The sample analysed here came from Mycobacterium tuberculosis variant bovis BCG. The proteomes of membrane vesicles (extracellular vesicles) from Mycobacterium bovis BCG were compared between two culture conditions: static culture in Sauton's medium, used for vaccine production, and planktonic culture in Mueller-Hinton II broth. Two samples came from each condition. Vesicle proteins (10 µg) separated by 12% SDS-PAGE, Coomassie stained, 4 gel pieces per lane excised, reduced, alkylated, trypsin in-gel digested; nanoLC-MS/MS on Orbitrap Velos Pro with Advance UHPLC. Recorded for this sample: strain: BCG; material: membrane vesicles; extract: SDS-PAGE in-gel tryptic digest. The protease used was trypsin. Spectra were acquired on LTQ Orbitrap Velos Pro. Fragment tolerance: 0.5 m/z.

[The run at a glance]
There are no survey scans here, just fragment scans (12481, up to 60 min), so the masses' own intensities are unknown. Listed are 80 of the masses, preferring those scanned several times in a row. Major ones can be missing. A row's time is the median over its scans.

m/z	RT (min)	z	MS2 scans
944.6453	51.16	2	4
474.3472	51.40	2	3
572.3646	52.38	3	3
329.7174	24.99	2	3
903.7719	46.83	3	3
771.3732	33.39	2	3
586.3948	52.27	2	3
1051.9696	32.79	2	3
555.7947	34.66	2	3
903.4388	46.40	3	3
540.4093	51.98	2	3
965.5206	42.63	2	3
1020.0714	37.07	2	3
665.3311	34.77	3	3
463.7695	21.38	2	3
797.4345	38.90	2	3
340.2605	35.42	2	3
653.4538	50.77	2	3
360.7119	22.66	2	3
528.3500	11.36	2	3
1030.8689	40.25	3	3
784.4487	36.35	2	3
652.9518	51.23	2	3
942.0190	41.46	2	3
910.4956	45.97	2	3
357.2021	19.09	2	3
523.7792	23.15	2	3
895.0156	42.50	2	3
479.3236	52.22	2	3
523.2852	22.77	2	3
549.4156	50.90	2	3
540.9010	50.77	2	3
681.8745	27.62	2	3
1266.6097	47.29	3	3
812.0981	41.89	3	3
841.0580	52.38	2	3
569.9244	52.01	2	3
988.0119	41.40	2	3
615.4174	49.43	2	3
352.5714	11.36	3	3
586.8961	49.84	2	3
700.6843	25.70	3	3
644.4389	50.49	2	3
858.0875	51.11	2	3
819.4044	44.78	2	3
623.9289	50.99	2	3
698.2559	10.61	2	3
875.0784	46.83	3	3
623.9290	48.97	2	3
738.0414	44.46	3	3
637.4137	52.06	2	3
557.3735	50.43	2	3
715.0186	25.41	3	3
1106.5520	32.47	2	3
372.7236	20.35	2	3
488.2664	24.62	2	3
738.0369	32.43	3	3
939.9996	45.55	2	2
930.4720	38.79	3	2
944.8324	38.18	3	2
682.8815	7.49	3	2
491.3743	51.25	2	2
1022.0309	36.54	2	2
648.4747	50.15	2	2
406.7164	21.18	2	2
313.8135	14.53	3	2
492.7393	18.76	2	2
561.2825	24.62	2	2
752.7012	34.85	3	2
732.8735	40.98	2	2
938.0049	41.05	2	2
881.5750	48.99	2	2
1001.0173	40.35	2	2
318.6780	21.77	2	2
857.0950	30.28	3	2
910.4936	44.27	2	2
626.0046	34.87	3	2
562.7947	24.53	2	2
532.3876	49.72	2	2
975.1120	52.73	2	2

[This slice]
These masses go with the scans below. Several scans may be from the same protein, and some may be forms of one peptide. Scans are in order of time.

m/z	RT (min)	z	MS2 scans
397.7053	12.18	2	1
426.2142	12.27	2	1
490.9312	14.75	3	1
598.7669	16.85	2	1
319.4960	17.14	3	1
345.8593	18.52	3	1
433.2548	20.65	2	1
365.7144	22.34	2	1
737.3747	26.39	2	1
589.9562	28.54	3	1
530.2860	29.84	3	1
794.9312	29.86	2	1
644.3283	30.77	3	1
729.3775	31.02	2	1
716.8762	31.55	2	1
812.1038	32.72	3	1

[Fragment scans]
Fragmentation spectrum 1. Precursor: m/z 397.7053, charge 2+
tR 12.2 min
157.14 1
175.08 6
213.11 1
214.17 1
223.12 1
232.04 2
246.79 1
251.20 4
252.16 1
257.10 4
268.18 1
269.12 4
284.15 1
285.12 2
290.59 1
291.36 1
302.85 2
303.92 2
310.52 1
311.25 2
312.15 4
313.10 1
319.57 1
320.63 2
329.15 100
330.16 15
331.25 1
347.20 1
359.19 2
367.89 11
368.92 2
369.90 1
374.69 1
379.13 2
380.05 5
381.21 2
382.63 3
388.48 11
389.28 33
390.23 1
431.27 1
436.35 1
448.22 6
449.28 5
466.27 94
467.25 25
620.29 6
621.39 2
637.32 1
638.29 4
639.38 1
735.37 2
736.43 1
Peak assignments: 175.08: y1+; 329.15: y3+ or b3+; 388.48: p-H2O++; 466.27: y4+; 467.25: y4+ iso1; 638.29: y6+; 639.38: y6+ iso1
Putative peptide: RGDHPGR, secure, 99%
Source protein: Uncharacterized protein Rv0876c (Rv0876c, P9WKR5)

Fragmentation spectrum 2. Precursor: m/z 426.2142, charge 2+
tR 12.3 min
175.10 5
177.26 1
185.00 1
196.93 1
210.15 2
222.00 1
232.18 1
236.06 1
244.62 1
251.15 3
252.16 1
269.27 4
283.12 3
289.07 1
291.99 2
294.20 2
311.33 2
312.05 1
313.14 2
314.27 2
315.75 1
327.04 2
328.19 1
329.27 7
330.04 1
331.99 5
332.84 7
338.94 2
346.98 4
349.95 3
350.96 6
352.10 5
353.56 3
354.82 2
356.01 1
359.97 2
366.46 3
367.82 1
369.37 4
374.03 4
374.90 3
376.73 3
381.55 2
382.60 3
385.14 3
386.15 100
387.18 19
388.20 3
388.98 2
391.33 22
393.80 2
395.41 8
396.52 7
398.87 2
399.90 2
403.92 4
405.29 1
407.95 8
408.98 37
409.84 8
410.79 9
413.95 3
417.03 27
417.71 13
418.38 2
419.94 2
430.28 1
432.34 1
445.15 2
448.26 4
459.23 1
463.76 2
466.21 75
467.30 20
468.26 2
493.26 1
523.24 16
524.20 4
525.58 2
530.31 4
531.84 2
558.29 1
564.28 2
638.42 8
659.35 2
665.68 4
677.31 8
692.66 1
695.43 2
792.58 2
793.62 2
Compared with scan 1, the neutral mass is about 57.02 Da heavier. Recurring here: scan 1's y1+, y4+ and y6+.
Peak assignments: 175.10: y1+; 329.27: y3+; 386.15: b3+; 387.18: b3+ iso1; 417.03: p-H2O++; 448.26: y4-H2O+; 466.21: y4+; 467.30: y4+ iso1; 523.24: b4+; 524.20: b4+ iso1; 638.42: y6+; 677.31: b6+
Putative peptide: [Carbamidomethyl]-RGDHPGR, favoured, 70%; else anything else, outside chance, 30%
Source protein: Uncharacterized protein Rv0876c (Rv0876c, P9WKR5), if the peptide is right

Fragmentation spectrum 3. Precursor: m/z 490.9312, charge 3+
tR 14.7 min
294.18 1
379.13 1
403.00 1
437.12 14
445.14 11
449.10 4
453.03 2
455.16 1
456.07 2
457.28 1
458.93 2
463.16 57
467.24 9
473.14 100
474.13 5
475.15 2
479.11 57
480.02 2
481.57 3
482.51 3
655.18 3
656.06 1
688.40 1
Peak assignments: nothing assigned
Putative peptide: unknown

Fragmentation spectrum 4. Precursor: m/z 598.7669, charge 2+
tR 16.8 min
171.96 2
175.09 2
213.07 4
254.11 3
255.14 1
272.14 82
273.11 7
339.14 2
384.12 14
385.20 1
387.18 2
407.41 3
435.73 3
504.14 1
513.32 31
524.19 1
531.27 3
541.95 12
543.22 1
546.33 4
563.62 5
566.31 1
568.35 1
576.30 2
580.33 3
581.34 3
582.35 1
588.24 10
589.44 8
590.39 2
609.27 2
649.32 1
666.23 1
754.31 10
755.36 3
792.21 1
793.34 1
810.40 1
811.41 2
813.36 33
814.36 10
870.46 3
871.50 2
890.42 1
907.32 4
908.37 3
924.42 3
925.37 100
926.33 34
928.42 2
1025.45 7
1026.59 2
Peak assignments: nothing assigned
Putative peptide: unidentified

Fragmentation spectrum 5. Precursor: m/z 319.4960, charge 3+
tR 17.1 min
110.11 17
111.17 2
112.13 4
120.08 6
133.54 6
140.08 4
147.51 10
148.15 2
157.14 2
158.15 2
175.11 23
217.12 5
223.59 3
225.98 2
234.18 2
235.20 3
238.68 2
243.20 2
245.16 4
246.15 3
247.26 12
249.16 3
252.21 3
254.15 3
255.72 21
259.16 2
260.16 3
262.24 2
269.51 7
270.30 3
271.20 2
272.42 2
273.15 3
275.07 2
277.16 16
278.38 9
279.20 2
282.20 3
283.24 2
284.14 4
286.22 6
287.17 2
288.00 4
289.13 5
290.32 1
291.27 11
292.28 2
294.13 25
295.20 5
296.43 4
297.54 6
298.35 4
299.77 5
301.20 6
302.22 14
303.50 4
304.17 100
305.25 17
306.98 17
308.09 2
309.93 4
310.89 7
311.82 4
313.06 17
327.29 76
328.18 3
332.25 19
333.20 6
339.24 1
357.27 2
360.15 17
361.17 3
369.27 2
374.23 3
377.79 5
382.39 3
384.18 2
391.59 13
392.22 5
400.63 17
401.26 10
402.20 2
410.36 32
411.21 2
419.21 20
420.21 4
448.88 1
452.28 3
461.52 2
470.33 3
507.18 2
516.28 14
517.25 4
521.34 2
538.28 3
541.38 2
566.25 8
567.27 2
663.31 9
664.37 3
Peak assignments: 110.11: Imm-H; 120.08: Imm-F; 147.51: b2++; 175.11: y1+; 277.16: b2-NH3+; 294.13: b2+; 304.17: y2+; 327.29: b5++; 332.25: y5++; 374.23: b3-NH3+; 391.59: b6++; 401.26: y6-H2O++ or y3-H2O+; 410.36: y6++; 419.21: y3+; 420.21: y3+ iso1; 538.28: b4+; 566.25: y4+; 567.27: y4+ iso1; 663.31: y5+; 664.37: y5+ iso1
Putative peptide: HRPFDER, secure, 99%
Source protein: Possible cytochrome C-type biogenesis protein CcsA (ccsA, O06393)

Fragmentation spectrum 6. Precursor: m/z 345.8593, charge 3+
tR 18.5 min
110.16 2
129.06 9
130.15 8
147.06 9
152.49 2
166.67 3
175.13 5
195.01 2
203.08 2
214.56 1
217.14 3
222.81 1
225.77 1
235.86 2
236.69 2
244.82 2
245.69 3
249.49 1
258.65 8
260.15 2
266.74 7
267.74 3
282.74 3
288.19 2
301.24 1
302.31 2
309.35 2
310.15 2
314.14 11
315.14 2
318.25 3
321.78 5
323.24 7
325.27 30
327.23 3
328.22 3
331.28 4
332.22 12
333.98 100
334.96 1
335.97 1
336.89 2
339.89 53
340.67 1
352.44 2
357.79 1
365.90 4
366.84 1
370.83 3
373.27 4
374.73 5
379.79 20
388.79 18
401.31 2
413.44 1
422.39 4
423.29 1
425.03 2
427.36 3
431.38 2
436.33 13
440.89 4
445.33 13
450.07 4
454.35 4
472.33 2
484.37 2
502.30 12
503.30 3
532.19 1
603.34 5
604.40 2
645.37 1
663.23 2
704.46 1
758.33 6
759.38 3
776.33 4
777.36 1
Peak assignments: 129.06: y1-H2O+; 147.06: y1+; 195.01: b2+; 217.14: b4++; 314.14: b3-H2O+; 332.22: b3+ or b6++; 339.89: p-H2O+++; 373.27: y3+; 379.79: b7-H2O++; 388.79: b7++; 436.33: b8-H2O++; 445.33: b8++; 502.30: y4+; 503.30: y4+ iso1; 603.34: y5+; 604.40: y5+ iso1; 663.23: b6+; 758.33: b7-H2O+; 759.38: b7-H2O+ iso1; 776.33: b7+; 777.36: b7+ iso1
Putative peptide: HGHTTELLK, secure, 99%
Source protein: ATP synthase subunit a (atpB, P9WPV7)

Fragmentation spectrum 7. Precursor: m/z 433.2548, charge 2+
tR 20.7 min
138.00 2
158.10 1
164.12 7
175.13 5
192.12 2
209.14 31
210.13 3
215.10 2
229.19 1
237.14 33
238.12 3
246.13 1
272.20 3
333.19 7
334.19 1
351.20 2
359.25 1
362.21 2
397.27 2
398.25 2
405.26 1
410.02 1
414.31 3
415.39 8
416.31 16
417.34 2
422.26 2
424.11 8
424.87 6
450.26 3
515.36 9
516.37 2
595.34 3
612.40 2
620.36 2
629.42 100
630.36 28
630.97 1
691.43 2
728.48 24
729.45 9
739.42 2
Peak assignments: 175.13: y1+; 209.14: a2+; 237.14: b2+; 333.19: b3-H2O+; 351.20: b3+; 359.25: y3+; 416.31: y4+; 417.34: y4+ iso1; 422.26: a4+; 450.26: b4+; 515.36: y5+; 516.37: y5+ iso1; 612.40: y6-NH3+; 620.36: b6+; 629.42: y6+; 630.36: y6+ iso1; 691.43: b7+; 728.48: y7+; 729.45: y7+ iso1
Putative peptide: HVNVGLAR, secure, 99%
Source protein: Possible cytochrome C-type biogenesis protein CcsA (ccsA, O06393)

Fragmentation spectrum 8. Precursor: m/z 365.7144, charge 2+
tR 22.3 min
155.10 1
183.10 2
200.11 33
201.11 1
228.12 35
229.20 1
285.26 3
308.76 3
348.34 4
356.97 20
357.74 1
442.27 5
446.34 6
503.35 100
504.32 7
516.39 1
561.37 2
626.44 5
Peak assignments: 200.11: a2+; 228.12: b2+; 285.26: b3+; 308.76: y6++; 356.97: p-H2O++; 446.34: y4+; 503.35: y5+; 504.32: y5+ iso1
Putative peptide: NLGGTLR, secure, 98%
Source protein: Uncharacterized protein Rv0876c (Rv0876c, P9WKR5)

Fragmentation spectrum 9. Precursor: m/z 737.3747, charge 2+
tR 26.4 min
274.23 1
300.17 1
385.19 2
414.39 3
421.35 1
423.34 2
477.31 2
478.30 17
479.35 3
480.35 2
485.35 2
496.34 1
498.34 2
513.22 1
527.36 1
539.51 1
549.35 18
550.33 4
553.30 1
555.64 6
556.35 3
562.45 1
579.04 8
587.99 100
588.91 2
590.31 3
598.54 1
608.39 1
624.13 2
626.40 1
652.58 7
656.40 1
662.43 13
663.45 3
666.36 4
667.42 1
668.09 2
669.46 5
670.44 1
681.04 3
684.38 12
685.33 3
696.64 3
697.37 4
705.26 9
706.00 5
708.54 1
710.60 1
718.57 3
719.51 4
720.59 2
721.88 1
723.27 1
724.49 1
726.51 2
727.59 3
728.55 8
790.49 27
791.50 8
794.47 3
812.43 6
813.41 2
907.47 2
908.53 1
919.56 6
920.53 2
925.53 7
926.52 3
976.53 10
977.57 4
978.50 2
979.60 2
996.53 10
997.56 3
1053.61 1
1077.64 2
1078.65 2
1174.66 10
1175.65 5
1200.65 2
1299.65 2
Peak assignments: 478.30: y4+; 479.35: y4+ iso1; 549.35: y5+; 550.33: y5+ iso1; 579.04: y12-H2O++; 587.99: y12++; 652.58: y13++; 662.43: y6+; 663.45: y6+ iso1; 666.36: b7-H2O+; 667.42: b7-H2O+ iso1; 681.04: y14++; 684.38: b7+; 685.33: b7+ iso1; 728.55: p-H2O++; 790.49: y8+; 791.50: y8+ iso1; 794.47: b9-H2O+; 812.43: b9+; 813.41: b9+ iso1; 907.47: b10-H2O+; 908.53: b10-H2O+ iso1; 919.56: y9+; 920.53: y9+ iso1; 925.53: b10+; 926.52: b10+ iso1; 976.53: y10+; 977.57: y10+ iso1; 996.53: b11+; 997.56: b11+ iso1; 1077.64: y11+; 1078.65: y11+ iso1; 1174.66: y12+; 1175.65: y12+ iso1
Putative peptide: LGEPTGEGALAGM[Oxidation]VR, secure, 99%
Source protein: Possible cytochrome C-type biogenesis protein CcsA (ccsA, O06393)

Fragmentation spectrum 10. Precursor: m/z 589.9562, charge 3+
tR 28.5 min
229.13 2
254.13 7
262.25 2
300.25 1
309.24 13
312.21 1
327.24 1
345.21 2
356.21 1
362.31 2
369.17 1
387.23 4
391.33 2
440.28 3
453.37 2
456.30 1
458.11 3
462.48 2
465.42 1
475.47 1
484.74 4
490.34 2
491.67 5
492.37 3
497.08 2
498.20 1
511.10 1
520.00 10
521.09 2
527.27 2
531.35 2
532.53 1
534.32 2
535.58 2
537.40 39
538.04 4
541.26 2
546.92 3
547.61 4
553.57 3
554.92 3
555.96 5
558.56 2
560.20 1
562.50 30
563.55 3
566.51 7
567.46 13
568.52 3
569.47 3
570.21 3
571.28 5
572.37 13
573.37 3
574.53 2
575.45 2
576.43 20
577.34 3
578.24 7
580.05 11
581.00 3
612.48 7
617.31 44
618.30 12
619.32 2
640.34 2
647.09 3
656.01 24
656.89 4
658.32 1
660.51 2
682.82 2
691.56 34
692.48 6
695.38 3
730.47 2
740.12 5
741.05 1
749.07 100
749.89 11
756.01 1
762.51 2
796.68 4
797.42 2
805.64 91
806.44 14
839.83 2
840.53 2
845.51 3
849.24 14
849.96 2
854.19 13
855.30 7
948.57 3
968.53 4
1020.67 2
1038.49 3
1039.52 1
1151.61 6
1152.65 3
Peak assignments: 254.13: b3-H2O+; 262.25: y2+; 309.24: y5++; 387.23: b4+; 391.33: y3+; 440.28: b5-H2O+; 458.11: b5+; 520.00: b10++; 537.40: y14+++; 555.96: y9++; 567.46: b11-H2O++; 576.43: b11++; 612.48: y10++; 617.31: y5+; 618.30: y5+ iso1; 640.34: b7-H2O+; 656.01: y11++; 691.56: y12++; 730.47: y6+; 749.07: y13++; 805.64: y14++; 845.51: y7+; 849.24: y15++; 1038.49: b10+; 1039.52: b10+ iso1; 1151.61: b11+; 1152.65: b11+ iso1
Putative peptide: ASLDASLQHDLPEESR, secure, 99%
Source protein: Uncharacterized protein Rv0876c (Rv0876c, P9WKR5)

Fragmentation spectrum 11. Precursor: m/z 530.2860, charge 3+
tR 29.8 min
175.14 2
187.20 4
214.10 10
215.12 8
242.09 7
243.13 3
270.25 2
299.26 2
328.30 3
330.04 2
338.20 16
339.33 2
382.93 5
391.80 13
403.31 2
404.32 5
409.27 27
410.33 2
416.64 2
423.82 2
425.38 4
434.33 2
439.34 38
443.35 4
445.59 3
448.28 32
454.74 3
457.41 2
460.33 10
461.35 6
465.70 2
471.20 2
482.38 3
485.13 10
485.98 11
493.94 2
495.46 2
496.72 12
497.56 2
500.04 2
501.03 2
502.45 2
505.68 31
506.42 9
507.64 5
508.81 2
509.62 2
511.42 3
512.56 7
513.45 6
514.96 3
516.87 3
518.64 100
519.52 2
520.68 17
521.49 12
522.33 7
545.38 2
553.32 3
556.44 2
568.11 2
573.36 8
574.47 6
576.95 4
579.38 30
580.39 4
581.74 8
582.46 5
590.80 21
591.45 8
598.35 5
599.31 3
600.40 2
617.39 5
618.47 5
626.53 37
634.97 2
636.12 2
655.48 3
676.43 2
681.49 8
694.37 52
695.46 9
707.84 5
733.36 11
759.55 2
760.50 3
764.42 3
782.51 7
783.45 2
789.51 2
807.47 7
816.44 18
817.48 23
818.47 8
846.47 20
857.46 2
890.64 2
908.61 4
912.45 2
Peak assignments: 175.14: y1+; 338.20: y2+; 391.80: b7++; 409.27: y3+; 410.33: y3+ iso1; 439.34: b8-H2O++; 448.28: b8++; 482.38: b4+; 496.72: b9-H2O++; 505.68: b9++; 518.64: y9++; 553.32: b5+; 579.38: y5+; 580.39: y5+ iso1; 590.80: b11++; 626.53: b12++; 681.49: b6+; 694.37: y6+; 695.46: y6+ iso1; 782.51: b7+; 783.45: b7+ iso1; 807.47: y7+; 908.61: y8+
Putative peptide: RLPDAQTLDGIAYR, secure, 99%
Source protein: Possible cytochrome C-type biogenesis protein CcsA (ccsA, O06393)

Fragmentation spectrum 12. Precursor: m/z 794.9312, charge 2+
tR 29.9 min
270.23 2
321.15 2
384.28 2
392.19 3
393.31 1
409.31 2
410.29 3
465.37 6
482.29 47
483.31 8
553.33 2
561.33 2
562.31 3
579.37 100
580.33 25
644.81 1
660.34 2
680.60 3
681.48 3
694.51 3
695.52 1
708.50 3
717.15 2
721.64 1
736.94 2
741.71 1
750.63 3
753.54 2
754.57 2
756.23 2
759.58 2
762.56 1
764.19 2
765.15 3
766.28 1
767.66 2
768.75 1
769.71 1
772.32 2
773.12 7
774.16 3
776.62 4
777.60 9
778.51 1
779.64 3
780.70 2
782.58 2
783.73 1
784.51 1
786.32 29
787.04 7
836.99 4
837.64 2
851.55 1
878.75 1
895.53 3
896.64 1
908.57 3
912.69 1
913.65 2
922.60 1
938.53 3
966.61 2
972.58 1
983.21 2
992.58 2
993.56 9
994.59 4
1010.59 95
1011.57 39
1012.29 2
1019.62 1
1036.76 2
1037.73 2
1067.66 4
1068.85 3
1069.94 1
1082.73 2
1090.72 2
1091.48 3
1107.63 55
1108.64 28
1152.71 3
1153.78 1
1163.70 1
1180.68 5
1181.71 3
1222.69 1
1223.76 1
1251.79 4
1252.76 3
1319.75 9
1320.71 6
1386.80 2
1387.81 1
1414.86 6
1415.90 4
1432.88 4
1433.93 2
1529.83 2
The same neutral mass as scan 11, at another charge and at about the same time. Recurring here: that scan's b4+, b5+, b6+, b7+, y5+, y6+ and y8+.
Peak assignments: 465.37: b4-NH3+; 482.29: b4+; 483.31: b4+ iso1; 553.33: b5+; 562.31: y5-NH3+; 579.37: y5+; 580.33: y5+ iso1; 681.48: b6+; 694.51: y6+; 695.52: y6+ iso1; 782.58: b7+; 783.73: b7+ iso1; 786.32: p-H2O++; 895.53: b8+; 896.64: b8+ iso1; 908.57: y8+; 993.56: b9-NH3+; 994.59: b9-NH3+ iso1; 1010.59: b9+; 1011.57: b9+ iso1; 1036.76: y9+; 1067.66: b10+; 1068.85: b10+ iso1; 1107.63: y10+; 1108.64: y10+ iso1; 1152.71: a11+; 1180.68: b11+; 1181.71: b11+ iso1; 1251.79: b12+; 1252.76: b12+ iso1; 1319.75: y12+; 1320.71: y12+ iso1; 1386.80: a13+; 1432.88: y13+; 1433.93: y13+ iso1
Putative peptide: RLPDAQTLDGIAYR, secure, 99%
Source protein: Possible cytochrome C-type biogenesis protein CcsA (ccsA, O06393)

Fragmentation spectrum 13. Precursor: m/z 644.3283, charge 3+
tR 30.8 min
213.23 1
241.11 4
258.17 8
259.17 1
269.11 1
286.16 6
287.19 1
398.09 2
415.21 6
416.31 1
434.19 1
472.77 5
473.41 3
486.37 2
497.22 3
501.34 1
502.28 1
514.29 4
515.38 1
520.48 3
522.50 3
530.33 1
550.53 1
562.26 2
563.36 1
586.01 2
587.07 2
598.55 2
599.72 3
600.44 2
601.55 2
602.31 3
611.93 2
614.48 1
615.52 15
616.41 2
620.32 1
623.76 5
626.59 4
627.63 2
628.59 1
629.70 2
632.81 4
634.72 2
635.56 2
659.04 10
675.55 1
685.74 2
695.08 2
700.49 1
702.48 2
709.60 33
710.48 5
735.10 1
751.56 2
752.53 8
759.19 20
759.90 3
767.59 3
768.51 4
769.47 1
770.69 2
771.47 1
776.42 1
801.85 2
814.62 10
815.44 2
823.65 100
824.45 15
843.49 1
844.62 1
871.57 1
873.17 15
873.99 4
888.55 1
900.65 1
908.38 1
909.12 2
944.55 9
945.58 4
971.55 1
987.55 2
Peak assignments: 258.17: a2+; 286.16: b2+; 415.21: b3+; 416.31: b3+ iso1; 472.77: y8++; 514.29: b4+; 515.38: b4+ iso1; 522.50: y9++; 562.26: y4+; 587.07: y10++; 615.52: y11++; 659.04: y12++; 702.48: b6+; 709.60: y13++; 759.19: y14++; 814.62: y15-H2O++; 823.65: y15++; 873.17: y16++; 944.55: y8+; 945.58: y8+ iso1
Putative peptide: WVEVTSGEVPATLSYHR, secure, 99%
Source protein: Uncharacterized protein Rv0876c (Rv0876c, P9WKR5)

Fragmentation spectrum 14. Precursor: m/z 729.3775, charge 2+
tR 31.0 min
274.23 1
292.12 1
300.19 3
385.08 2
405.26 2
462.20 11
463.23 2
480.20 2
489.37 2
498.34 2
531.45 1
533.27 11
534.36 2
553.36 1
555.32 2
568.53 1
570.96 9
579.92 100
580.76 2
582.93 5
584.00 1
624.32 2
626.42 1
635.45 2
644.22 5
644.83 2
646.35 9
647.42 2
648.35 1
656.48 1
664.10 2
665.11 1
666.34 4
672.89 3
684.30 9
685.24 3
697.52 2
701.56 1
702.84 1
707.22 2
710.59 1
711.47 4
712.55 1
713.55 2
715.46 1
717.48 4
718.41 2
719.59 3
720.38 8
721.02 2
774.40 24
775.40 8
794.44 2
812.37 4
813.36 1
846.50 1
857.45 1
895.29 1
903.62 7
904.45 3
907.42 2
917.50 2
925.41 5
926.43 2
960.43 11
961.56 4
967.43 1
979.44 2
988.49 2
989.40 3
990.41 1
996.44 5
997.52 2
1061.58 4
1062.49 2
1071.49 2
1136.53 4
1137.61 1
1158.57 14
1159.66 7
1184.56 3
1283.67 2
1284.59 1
Compared with scan 9, this peptide measures about 15.99 Da lighter. Shared peaks include scan 9's b7+, b9+, b10+ and b11+. Moved by the same mass: scan 9's y4+ to 462.20, y5+ to 533.27, y6+ to 646.35, y8+ to 774.40, y10+ to 960.43.
Peak assignments: 300.19: b3+; 405.26: y3+; 462.20: y4+; 463.23: y4+ iso1; 498.34: b5+; 533.27: y5+; 534.36: y5+ iso1; 555.32: b6+; 570.96: y12-H2O++; 579.92: y12++; 644.22: y13++; 646.35: y6+; 647.42: y6+ iso1; 666.34: b7-H2O+; 672.89: y14++; 684.30: b7+; 685.24: b7+ iso1; 717.48: y7+; 718.41: y7+ iso1; 720.38: p-H2O++; 774.40: y8+; 775.40: y8+ iso1; 812.37: b9+; 813.36: b9+ iso1; 925.41: b10+; 926.43: b10+ iso1; 960.43: y10+; 961.56: y10+ iso1; 996.44: b11+; 997.52: b11+ iso1; 1061.58: y11+; 1062.49: y11+ iso1; 1158.57: y12+; 1159.66: y12+ iso1; 1184.56: b13+; 1283.67: b14+; 1284.59: b14+ iso1
Putative peptide: LGEPTGEGALAGMVR, secure, 99%
Source protein: Possible cytochrome C-type biogenesis protein CcsA (ccsA, O06393)

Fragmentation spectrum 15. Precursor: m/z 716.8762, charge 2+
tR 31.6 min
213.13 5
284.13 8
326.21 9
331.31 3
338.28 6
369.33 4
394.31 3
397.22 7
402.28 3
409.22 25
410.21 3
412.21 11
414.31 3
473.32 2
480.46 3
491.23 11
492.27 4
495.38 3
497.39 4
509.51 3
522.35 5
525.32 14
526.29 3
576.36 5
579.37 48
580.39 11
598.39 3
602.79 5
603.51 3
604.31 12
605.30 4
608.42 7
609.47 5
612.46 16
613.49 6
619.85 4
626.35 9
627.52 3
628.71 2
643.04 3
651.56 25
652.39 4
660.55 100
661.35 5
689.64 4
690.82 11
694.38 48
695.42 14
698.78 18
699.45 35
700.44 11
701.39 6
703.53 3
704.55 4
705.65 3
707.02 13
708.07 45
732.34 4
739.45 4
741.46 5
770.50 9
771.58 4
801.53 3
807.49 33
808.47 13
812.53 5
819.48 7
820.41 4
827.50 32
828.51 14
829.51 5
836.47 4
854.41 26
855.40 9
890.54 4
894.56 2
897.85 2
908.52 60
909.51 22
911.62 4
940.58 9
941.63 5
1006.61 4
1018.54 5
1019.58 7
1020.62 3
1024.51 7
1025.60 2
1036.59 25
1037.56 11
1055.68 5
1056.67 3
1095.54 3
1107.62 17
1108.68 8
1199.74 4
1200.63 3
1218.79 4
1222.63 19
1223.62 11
Relative to scan 11, the neutral mass is about 156.10 Da lighter. Recurring here: scan 11's y2+, y3+, y5+, y6+, y7+ and y8+. Shifted by that mass: scan 11's b4+ to 326.21 (b3+ here), b5+ to 397.22 (b4+ here), b6+ to 525.32 (b5+ here), b7+ to 626.35 (b6+ here).
Peak assignments: 326.21: b3+; 338.28: y2+; 369.33: a4+; 397.22: b4+; 409.22: y3+; 410.21: y3+ iso1; 497.39: a5+; 522.35: y4+; 525.32: b5+; 526.29: b5+ iso1; 579.37: y5+; 580.39: y5+ iso1; 598.39: a6+; 608.42: b6-H2O+; 626.35: b6+; 627.52: b6+ iso1; 651.56: y12-H2O++; 660.55: y12++; 694.38: y6+; 695.42: y6+ iso1; 708.07: p-H2O++; 739.45: b7+; 807.49: y7+; 808.47: y7+ iso1; 836.47: b8-H2O+; 854.41: b8+; 855.40: b8+ iso1; 890.54: y8-H2O+; 908.52: y8+; 909.51: y8+ iso1; 911.62: b9+; 1006.61: b10-H2O+; 1018.54: y9-H2O+; 1019.58: y9-NH3+; 1020.62: y9-NH3+ iso1; 1024.51: b10+; 1025.60: b10+ iso1; 1036.59: y9+; 1037.56: y9+ iso1; 1095.54: b11+; 1107.62: y10+; 1108.68: y10+ iso1; 1222.63: y11+; 1223.62: y11+ iso1
Putative peptide: LPDAQTLDGIAYR, secure, 99%
Source protein: Possible cytochrome C-type biogenesis protein CcsA (ccsA, O06393)

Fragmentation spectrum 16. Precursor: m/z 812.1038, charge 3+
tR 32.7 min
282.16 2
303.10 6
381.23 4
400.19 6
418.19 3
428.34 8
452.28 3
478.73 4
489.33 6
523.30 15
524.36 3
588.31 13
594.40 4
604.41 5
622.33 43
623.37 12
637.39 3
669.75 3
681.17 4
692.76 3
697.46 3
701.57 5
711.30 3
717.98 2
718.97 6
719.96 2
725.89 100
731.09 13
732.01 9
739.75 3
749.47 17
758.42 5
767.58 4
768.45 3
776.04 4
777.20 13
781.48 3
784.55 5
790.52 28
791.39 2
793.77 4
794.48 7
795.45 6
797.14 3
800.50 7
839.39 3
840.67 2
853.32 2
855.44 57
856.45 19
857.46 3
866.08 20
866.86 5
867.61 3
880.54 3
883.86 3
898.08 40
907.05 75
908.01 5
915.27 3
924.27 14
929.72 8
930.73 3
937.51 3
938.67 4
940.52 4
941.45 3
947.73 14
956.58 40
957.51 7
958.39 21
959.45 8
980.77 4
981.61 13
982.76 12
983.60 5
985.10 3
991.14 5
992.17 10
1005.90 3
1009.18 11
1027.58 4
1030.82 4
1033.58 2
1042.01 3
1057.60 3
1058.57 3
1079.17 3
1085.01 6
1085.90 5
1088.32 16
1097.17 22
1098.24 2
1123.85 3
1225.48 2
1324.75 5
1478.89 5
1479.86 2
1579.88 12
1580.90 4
Peak assignments: 303.10: y2+; 400.19: y3-H2O+; 418.19: y3+; 428.34: y8++; 452.28: b5+; 489.33: y4+; 523.30: b6+; 524.36: b6+ iso1; 588.31: y5+; 604.41: b7-H2O+; 622.33: b7+; 623.37: b7+ iso1; 731.09: b17-H2O++; 758.42: y7+; 790.52: b9+; 791.39: b9+ iso1; 794.48: y16++; 855.44: y8+; 856.45: y8+ iso1; 898.08: y19-H2O++; 907.05: y19++; 924.27: b21++; 947.73: y20-H2O++; 956.58: y9+ or y20++; 992.17: y21++; 1009.18: b23++; 1027.58: y10+; 1033.58: b12+; 1088.32: y23-H2O++; 1097.17: y23++; 1478.89: b17+; 1479.86: b17+ iso1; 1579.88: b18+; 1580.90: b18+ iso1
Putative peptide: GLAPLAVPAGSVATDSATPGIVADQR, secure, 99%
Source protein: Possible cytochrome C-type biogenesis protein CcsA (ccsA, O06393)

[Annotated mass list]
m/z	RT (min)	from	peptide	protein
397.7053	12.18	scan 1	RGDHPGR	Rv0876c
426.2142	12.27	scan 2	[Carbamidomethyl]-RGDHPGR (uncertain)	Rv0876c, if the peptide is right
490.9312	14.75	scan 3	unknown	-
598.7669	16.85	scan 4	unknown	-
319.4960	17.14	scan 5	HRPFDER	ccsA
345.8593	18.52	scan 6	HGHTTELLK	atpB
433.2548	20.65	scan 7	HVNVGLAR	ccsA
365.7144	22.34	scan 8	NLGGTLR	Rv0876c
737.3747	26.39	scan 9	LGEPTGEGALAGM[Oxidation]VR	ccsA
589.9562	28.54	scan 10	ASLDASLQHDLPEESR	Rv0876c
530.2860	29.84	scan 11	RLPDAQTLDGIAYR	ccsA
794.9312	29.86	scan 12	RLPDAQTLDGIAYR	ccsA
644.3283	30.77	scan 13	WVEVTSGEVPATLSYHR	Rv0876c
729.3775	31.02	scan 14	LGEPTGEGALAGMVR	ccsA
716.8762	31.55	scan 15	LPDAQTLDGIAYR	ccsA
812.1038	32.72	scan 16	GLAPLAVPAGSVATDSATPGIVADQR	ccsA

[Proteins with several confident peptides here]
- Scans 1, 8, 10 and 13: 4 peptides of Uncharacterized protein Rv0876c (Rv0876c, P9WKR5). These scans cover residues 5-11, 310-326, 341-347 and 462-477 of its 559 residues. Scan 2 may belong here too.
- Scans 5, 7, 9, 11, 12, 14, 15 and 16: 6 peptides of Possible cytochrome C-type biogenesis protein CcsA (ccsA, O06393). These scans cover residues 5-12, 43-75 and 203-231 of its 324 residues.